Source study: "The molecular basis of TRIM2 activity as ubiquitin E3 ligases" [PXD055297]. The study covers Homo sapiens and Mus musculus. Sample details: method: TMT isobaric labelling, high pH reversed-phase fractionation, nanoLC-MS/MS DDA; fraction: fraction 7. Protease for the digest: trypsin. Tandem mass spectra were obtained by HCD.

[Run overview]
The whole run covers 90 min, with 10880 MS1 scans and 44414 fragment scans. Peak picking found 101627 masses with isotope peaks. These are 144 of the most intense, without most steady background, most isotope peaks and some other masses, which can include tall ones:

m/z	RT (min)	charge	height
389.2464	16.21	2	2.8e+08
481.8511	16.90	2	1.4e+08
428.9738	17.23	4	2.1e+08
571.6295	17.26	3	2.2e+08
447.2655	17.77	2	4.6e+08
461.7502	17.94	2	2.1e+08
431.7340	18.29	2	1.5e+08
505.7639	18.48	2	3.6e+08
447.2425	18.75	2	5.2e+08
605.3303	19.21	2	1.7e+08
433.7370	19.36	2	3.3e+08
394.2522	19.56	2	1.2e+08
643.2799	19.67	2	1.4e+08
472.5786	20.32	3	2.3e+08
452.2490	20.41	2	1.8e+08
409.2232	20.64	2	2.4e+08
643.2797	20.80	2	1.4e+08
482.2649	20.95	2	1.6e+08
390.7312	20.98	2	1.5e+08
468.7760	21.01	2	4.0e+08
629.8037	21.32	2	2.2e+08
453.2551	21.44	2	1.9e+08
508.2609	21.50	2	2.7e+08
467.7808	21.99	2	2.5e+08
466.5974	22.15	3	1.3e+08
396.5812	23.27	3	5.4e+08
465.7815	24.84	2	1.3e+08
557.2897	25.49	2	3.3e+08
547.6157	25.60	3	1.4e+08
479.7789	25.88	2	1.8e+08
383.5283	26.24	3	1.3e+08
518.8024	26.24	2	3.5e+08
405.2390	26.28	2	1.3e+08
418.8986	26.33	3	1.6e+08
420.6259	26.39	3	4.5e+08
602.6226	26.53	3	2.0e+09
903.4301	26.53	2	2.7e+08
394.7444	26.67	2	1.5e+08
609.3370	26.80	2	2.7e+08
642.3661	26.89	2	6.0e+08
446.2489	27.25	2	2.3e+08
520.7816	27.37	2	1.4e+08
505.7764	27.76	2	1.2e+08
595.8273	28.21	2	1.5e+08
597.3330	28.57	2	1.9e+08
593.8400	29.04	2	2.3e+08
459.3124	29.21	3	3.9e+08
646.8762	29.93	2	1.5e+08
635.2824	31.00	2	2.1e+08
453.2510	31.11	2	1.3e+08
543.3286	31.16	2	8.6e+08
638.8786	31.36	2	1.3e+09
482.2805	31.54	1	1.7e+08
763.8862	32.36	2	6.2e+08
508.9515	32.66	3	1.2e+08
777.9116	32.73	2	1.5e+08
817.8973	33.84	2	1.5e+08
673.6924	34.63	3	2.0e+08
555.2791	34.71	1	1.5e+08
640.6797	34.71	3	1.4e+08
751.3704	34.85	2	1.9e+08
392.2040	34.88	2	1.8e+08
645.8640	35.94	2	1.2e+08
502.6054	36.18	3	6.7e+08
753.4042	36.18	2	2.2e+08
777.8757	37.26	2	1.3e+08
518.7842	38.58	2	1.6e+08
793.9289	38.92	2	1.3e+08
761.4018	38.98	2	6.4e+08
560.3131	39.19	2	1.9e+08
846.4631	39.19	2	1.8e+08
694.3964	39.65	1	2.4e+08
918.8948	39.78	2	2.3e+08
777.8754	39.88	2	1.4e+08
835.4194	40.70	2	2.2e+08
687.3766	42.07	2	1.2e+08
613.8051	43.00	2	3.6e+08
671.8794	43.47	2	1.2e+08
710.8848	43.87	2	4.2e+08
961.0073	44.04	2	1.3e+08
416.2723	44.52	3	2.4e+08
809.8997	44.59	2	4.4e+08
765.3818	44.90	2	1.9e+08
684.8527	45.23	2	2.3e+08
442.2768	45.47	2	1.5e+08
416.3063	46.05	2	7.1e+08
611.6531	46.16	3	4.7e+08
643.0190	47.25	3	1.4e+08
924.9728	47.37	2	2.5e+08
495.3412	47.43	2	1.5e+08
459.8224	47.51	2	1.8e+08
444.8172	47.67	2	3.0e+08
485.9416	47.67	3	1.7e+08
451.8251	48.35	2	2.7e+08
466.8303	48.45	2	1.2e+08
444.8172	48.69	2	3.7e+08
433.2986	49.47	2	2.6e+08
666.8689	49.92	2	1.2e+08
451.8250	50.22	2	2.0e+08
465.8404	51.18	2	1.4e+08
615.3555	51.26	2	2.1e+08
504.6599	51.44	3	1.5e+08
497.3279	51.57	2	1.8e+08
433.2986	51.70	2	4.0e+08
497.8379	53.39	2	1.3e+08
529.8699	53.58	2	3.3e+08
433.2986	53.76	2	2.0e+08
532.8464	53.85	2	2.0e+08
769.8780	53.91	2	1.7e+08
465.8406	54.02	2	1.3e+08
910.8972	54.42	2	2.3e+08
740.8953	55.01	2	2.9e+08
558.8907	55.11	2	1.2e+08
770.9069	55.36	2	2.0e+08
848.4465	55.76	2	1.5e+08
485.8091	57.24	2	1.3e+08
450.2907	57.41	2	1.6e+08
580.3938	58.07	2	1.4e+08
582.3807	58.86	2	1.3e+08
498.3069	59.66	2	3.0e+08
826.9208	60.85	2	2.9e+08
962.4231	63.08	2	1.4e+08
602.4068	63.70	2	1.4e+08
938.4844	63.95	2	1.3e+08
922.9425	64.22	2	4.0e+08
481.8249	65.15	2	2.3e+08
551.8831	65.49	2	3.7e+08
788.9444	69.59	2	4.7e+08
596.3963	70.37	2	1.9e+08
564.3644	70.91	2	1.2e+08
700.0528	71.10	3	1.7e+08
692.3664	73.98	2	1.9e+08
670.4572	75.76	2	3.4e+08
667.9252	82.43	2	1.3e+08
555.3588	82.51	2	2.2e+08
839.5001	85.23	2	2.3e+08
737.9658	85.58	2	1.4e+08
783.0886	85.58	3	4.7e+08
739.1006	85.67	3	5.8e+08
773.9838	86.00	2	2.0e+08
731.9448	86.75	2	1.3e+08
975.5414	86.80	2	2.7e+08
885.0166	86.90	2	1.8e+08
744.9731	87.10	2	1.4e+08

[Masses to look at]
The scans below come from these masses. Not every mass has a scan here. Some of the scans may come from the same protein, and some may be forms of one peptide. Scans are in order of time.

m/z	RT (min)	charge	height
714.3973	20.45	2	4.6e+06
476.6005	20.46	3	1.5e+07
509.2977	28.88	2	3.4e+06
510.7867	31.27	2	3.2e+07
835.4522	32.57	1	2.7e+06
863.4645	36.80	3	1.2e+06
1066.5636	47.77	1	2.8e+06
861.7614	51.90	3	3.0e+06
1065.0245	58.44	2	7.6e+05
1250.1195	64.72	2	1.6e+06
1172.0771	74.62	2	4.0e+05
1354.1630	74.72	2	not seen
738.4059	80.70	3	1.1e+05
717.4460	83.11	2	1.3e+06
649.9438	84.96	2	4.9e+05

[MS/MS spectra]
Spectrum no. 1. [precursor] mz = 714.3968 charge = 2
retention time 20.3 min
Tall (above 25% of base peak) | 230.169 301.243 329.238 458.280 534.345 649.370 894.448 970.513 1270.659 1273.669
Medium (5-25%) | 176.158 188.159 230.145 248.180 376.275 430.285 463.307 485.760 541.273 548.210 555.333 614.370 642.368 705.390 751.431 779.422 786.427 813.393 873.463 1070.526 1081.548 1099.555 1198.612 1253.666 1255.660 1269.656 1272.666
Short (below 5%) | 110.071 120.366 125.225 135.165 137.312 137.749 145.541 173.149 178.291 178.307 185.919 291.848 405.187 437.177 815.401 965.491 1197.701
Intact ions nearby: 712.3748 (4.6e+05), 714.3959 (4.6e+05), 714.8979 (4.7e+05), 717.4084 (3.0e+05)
Proposed peptide: [TMT6plex]-VEPSHDASK[TMT6plex] (confidence 99%)
From: Filamin-A (Flna, Q8BTM8)
Assignments:
376.275  y1
463.307  y2
534.345  y3
649.370  y4
786.427  y5
873.463  y6
970.513  y7
485.760  y7^2
1099.555  y8
329.238  b1
458.280  b2
555.333  b3
642.368  b4
779.422  b5
894.448  b6
965.491  b7
1081.548  y8-18
541.273  y8-18^2
301.243  a1
430.285  a2
614.370  a4
751.431  a5
705.390  parent-18^2
437.177  int(PSHD)
110.071  imm(H)
230.169  whole tag

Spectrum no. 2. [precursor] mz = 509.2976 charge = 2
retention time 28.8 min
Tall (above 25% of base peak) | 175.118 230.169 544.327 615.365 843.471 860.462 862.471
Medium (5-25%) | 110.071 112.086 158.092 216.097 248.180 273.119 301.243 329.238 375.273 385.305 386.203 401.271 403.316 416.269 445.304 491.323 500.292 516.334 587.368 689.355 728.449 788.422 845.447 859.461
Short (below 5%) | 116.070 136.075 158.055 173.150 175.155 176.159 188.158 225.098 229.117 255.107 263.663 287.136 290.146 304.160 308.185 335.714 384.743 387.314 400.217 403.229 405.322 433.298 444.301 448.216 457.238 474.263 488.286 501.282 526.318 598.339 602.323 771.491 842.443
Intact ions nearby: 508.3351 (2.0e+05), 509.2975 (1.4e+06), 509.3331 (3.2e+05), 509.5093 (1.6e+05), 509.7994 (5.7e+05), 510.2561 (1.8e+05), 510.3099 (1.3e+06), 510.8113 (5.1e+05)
Proposed peptide: [TMT6plex]-VSQALDR (confidence 99%)
From: U3 small nucleolar RNA-associated protein 15 homolog (Utp15, Q8C7V3)
Assignments:
175.118  y1
290.146  y2
403.229  y3
474.263  y4
602.323  y5
689.355  y6
329.238  b1
416.269  b2
544.327  b3
615.365  b4
728.449  b5
843.471  b6
158.092  y1-17
273.119  y2-17
386.203  y3-17
457.238  y4-17
526.318  b3-18
598.339  b4-17
301.243  a1
516.334  a3
587.368  a4
500.292  parent-18^2
216.097  int(SQ)
229.117  int(LD)
287.136  int(SQA)
400.217  int(SQAL)
112.086  imm(R-17)
230.169  whole tag

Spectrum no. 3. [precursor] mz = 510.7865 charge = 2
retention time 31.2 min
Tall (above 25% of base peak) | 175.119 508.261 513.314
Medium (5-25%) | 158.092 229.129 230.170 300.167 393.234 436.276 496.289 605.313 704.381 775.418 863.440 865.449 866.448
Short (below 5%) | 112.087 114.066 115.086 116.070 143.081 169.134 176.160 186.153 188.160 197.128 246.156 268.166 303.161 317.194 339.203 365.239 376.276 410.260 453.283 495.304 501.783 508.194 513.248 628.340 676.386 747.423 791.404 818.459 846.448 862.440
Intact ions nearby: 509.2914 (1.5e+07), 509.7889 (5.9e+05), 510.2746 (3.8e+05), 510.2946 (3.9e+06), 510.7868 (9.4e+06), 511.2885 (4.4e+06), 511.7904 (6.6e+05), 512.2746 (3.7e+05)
Proposed peptide: [TMT6plex]-YDPVAAR (confidence 99%)
From: Microtubule-associated protein RP/EB family member 1 (Mapre1, Q61166)
Assignments:
175.119  y1
246.156  y2
317.194  y3
513.314  y5
628.340  y6
393.234  b1
508.261  b2
605.313  b3
704.381  b4
775.418  b5
846.448  b6
158.092  y1-17
229.129  y2-17
300.167  y3-17
496.289  y5-17
365.239  a1
676.386  a4
747.423  a5
818.459  a6
501.783  parent-18^2
115.086  int(AA-28)
143.081  int(AA)
169.134  int(PV-28)
197.128  int(PV)
268.166  int(PVA)
339.203  int(PVAA)
112.087  imm(R-17)
230.170  whole tag

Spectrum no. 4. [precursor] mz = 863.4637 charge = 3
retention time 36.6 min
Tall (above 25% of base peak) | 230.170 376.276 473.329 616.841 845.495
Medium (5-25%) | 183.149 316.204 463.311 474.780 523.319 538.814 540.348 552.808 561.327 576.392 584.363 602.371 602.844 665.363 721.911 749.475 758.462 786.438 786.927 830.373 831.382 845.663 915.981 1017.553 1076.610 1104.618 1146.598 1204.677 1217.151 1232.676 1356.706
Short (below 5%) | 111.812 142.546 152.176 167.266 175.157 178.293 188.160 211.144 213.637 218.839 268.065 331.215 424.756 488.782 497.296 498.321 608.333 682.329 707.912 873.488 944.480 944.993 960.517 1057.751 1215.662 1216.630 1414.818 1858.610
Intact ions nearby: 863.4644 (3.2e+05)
Proposed peptide: [TMT6plex]-GPRPPNQQQPIEGSDGVEPK[TMT6plex] (confidence 99%)
From: Y-box-binding protein 2 (Ybx2, Q9Z2C8)
Assignments:
376.276  y1
473.329  y2
602.371  y3
758.462  y5
873.488  y6
960.517  y7
1017.553  y8
1146.598  y9
1356.706  y11
540.348  b3
424.756  b6^2
488.782  b7^2
1104.618  b8
552.808  b8^2
1232.676  b9
616.841  b9^2
665.363  b10^2
721.911  b11^2
786.438  b12^2
915.981  b15^2
944.480  b16^2
584.363  y3-18
523.319  b3-17
1215.662  b9-17
608.333  b9-17^2
1204.677  a9
183.149  int(PI-28)
211.144  int(PI)
230.170  whole tag

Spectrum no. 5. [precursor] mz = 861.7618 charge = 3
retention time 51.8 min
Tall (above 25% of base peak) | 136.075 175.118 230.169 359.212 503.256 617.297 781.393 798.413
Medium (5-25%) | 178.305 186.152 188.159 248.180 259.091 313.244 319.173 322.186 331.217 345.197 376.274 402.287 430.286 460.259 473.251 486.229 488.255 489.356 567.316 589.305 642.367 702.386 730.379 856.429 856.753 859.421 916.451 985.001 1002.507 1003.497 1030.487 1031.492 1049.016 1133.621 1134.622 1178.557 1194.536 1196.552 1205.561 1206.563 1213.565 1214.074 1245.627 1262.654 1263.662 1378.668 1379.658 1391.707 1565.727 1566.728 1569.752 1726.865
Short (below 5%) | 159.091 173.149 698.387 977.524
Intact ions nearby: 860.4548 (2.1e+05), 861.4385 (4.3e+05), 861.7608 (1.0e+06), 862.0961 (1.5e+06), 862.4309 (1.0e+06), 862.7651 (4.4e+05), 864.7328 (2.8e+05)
Proposed peptide: [TMT6plex]-EEELEGNYQESWK[TMT6plex]PSGSR (confidence 99%)
From: Elongin-A (Eloa, Q8CB77)
Assignments:
175.118  y1
319.173  y3
503.256  y5
1133.621  y8
567.316  y8^2
1262.654  y9
359.212  b1
488.255  b2
617.297  b3
730.379  b4
859.421  b5
916.451  b6
1030.487  b7
486.229  y5-17
1245.627  y9-17
331.217  a1
460.259  a2
589.305  a3
702.386  a4
259.091  int(EE)
136.075  imm(Y)
159.091  imm(W)
230.169  whole tag
1031.492  b7 M+1
1134.622  y8 M+1
1263.662  y9 M+1

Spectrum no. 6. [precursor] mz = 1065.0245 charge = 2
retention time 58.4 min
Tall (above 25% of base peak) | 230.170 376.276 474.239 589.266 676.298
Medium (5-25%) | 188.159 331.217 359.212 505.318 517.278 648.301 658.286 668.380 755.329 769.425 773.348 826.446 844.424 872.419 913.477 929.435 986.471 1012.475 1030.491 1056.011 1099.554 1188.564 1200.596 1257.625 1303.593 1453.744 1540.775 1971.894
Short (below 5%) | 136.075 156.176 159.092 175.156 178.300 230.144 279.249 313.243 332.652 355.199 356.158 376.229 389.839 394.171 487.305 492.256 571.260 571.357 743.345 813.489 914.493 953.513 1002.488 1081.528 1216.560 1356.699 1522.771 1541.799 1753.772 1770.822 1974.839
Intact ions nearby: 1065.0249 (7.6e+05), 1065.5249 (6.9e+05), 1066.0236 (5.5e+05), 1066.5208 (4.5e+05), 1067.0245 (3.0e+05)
Proposed peptide: [TMT6plex]-EDDSPVGTWSGTYEK[TMT6plex] (confidence 99%)
From: Placenta-expressed transcript 1 protein (Plet1, Q8VEN2)
Assignments:
376.276  y1
505.318  y2
668.380  y3
769.425  y4
826.446  y5
913.477  y6
1099.554  y7
1200.596  y8
1257.625  y9
1356.699  y10
1453.744  y11
1540.775  y12
1770.822  y14
359.212  b1
474.239  b2
589.266  b3
676.298  b4
773.348  b5
872.419  b6
929.435  b7
1030.491  b8
1216.560  b9
1303.593  b10
1753.772  b14
487.305  y2-18
1522.771  y12-18
571.260  b3-18
658.286  b4-18
755.329  b5-18
1012.475  b8-18
331.217  a1
648.301  a4
844.424  a6
1002.488  a8
1188.564  a9
1056.011  parent-18^2
136.075  imm(Y)
159.092  imm(W)
230.170  whole tag

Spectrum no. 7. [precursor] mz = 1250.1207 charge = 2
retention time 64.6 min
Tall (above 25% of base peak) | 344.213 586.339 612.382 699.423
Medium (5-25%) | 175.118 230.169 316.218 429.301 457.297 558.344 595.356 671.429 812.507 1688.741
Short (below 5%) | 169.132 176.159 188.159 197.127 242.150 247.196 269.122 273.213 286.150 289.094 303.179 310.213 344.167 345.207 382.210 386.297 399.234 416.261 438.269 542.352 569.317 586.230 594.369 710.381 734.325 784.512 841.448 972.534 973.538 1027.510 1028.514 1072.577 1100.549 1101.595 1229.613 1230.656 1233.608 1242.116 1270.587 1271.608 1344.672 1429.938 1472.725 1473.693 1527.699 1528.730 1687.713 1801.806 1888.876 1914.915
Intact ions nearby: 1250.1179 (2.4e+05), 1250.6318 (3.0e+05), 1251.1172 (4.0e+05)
Proposed peptide: [TMT6plex]-NIELIC[Carbamidomethyl]QENEGENDPVLQR (confidence 99%)
From: Microtubule-associated protein RP/EB family member 1 (Mapre1, Q61166)
Assignments:
175.118  y1
303.179  y2
416.261  y3
612.382  y5
841.448  y7
1027.510  y9
1527.699  y13
344.213  b1
457.297  b2
586.339  b3
699.423  b4
812.507  b5
972.534  b6
1472.725  b10
286.150  y2-17
399.234  y3-17
595.356  y5-17
710.381  y6-17
569.317  b3-17
316.218  a1
429.301  a2
558.344  a3
671.429  a4
784.512  a5
169.132  int(PV-28)
197.127  int(PV)
242.150  int(LQ)
289.094  int(C[Carbamidomethyl]Q)
310.213  int(PVL)
438.269  int(PVLQ)
230.169  whole tag
973.538  b6 M+1
1028.514  y9 M+1

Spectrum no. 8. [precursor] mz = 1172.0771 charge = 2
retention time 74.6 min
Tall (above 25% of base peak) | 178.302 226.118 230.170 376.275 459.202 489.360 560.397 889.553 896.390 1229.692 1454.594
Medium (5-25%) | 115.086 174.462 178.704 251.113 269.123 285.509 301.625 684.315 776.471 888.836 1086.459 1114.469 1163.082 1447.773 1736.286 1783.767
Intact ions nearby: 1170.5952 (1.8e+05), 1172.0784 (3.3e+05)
Proposed peptide: [Acetyl]-MERPQPDSMPQDLSEALK[TMT6plex] (confidence 99%)
From: Heme oxygenase 1 (Hmox1, P14901)
Assignments:
376.275  y1
489.360  y2
560.397  y3
776.471  y5
889.553  y6
1229.692  y9
1447.773  y11
459.202  b3
684.315  b5
896.390  b7
1114.469  b9
1454.594  b12
1783.767  b15
1163.082  parent-18^2
226.118  int(PQ)
230.170  whole tag

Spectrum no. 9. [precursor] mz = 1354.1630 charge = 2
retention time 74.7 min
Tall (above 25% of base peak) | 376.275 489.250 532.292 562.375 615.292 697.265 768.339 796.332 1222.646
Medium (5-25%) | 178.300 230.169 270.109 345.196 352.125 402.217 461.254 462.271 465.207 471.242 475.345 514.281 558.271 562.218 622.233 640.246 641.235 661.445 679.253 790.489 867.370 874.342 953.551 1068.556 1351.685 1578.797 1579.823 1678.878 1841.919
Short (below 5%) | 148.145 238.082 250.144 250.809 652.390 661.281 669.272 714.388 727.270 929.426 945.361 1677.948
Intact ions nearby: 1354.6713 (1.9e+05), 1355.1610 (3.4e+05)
Proposed peptide: [TMT6plex]-DGSC[Trioxidation]GVAYVVQEPGDYEVSVK[TMT6plex] (confidence 90%)
From: Filamin-A (Flna, Q8BTM8)
Assignments:
376.275  y1
475.345  y2
562.375  y3
661.445  y4
790.489  y5
953.551  y6
1222.646  y9
1351.685  y10
345.196  b1
402.217  b2
489.250  b3
640.246  b4
697.265  b5
796.332  b6
867.370  b7
471.242  b3-18
622.233  b4-18
679.253  b5-18
461.254  a3
669.272  a5
768.339  a6
270.109  int(PGD)
661.281  int(PGDYEV)
230.169  whole tag

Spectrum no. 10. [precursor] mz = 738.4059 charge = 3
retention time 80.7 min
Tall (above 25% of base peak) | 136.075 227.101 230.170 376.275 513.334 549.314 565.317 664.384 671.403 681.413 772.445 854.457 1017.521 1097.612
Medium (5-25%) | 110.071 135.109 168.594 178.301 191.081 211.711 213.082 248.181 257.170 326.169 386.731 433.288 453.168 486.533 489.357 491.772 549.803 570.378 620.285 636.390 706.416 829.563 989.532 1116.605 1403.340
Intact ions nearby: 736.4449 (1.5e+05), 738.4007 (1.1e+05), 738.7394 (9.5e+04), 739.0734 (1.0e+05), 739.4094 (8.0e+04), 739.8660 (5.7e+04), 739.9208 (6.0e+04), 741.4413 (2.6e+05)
Proposed peptide: [TMT6plex]-TFSVW[Trp->Kynurenin]YVPEVTGTHK[TMT6plex] (confidence 90%)
From: Filamin-A (Flna, Q8BTM8)
Assignments:
376.275  y1
513.334  y2
257.170  y2^2
671.403  y4
772.445  y5
386.731  y5^2
1097.612  y8
549.314  y8^2
565.317  b3
664.384  b4
854.457  b5
1017.521  b6
491.772  y7-18^2
636.390  a4
989.532  a6
227.101  int(PE)
326.169  int(VPE)
110.071  imm(H)
136.075  imm(Y)
230.170  whole tag

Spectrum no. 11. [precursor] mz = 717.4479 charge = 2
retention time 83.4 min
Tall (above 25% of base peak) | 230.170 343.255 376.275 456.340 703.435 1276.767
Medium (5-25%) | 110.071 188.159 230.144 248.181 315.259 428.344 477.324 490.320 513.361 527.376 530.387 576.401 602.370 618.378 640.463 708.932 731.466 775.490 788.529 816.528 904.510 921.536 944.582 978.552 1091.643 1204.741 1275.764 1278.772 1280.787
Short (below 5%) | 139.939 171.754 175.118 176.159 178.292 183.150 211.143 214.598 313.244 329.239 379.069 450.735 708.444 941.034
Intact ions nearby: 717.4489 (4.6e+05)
Proposed peptide: [TMT6plex]-LLGW[Trp->Kynurenin]IQNK[TMT6plex] (confidence 90%)
From: Filamin-A (Flna, Q8BTM8) (or a close relative)
Assignments:
376.275  y1
490.320  y2
618.378  y3
731.466  y4
921.536  y5
978.552  y6
1091.643  y7
343.255  b1
456.340  b2
513.361  b3
703.435  b4
944.582  b6
904.510  y5-17
315.259  a1
428.344  a2
708.444  parent-18^2
708.932  parent-17^2
230.170  whole tag

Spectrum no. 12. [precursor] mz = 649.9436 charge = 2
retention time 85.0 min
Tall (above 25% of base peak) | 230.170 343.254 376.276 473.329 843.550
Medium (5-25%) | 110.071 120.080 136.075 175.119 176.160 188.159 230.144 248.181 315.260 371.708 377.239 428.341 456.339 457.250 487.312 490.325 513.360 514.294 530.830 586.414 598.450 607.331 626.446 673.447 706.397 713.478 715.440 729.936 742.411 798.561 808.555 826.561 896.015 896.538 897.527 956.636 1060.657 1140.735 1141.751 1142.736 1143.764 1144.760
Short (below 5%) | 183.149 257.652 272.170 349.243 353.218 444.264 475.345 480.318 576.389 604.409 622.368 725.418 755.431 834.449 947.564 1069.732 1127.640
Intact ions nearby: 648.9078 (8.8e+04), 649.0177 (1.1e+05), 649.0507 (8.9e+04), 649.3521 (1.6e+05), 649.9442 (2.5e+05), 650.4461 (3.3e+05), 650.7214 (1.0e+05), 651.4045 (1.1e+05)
Proposed peptide: [TMT6plex]-LIGISLPK[TMT6plex] (confidence 99%)
From: Receptor-type tyrosine-protein phosphatase eta (Ptprj, Q64455)
Assignments:
376.276  y1
473.329  y2
586.414  y3
673.447  y4
843.550  y6
956.636  y7
343.254  b1
456.339  b2
513.360  b3
626.446  b4
713.478  b5
826.561  b6
808.555  b6-18
315.260  a1
428.341  a2
598.450  a4
798.561  a6
230.170  whole tag

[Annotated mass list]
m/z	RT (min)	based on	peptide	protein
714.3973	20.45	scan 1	[TMT6plex]-VEPSHDASK[TMT6plex]	Flna
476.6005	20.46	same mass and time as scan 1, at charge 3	[TMT6plex]-VEPSHDASK[TMT6plex]	Flna
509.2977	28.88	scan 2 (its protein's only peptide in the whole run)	[TMT6plex]-VSQALDR	Utp15 (rests on one peptide)
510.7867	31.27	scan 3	[TMT6plex]-YDPVAAR	Mapre1
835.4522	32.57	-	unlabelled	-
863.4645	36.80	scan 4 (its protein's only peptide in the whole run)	[TMT6plex]-GPRPPNQQQPIEGSDGVEPK[TMT6plex]	Ybx2 (rests on one peptide)
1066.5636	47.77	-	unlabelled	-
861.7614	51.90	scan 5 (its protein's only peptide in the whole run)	[TMT6plex]-EEELEGNYQESWK[TMT6plex]PSGSR	Eloa (rests on one peptide)
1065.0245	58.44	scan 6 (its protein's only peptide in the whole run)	[TMT6plex]-EDDSPVGTWSGTYEK[TMT6plex]	Plet1 (rests on one peptide)
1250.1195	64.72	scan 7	[TMT6plex]-NIELIC[Carbamidomethyl]QENEGENDPVLQR	Mapre1
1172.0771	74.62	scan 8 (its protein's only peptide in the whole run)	[Acetyl]-MERPQPDSMPQDLSEALK[TMT6plex]	Hmox1 (rests on one peptide)
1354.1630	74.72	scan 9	[TMT6plex]-DGSC[Trioxidation]GVAYVVQEPGDYEVSVK[TMT6plex]	Flna
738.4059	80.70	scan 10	[TMT6plex]-TFSVW[Trp->Kynurenin]YVPEVTGTHK[TMT6plex]	Flna
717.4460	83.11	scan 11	[TMT6plex]-LLGW[Trp->Kynurenin]IQNK[TMT6plex]	Flna (or a close relative)
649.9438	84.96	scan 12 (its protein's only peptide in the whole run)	[TMT6plex]-LIGISLPK[TMT6plex]	Ptprj (rests on one peptide)

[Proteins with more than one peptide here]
- Scans 1, 9, 10 and 11: 4 peptides of Filamin-A (Flna, Q8BTM8). These scans cover residues 172-179, 341-355, 866-874 and 2290-2310 of its 2647 residues. 1 of the peptides could also come from a close relative.
- Scans 3 and 7: 2 peptides of Microtubule-associated protein RP/EB family member 1 (Mapre1, Q61166). These scans cover residues 124-130 and 223-241 of its 268 residues.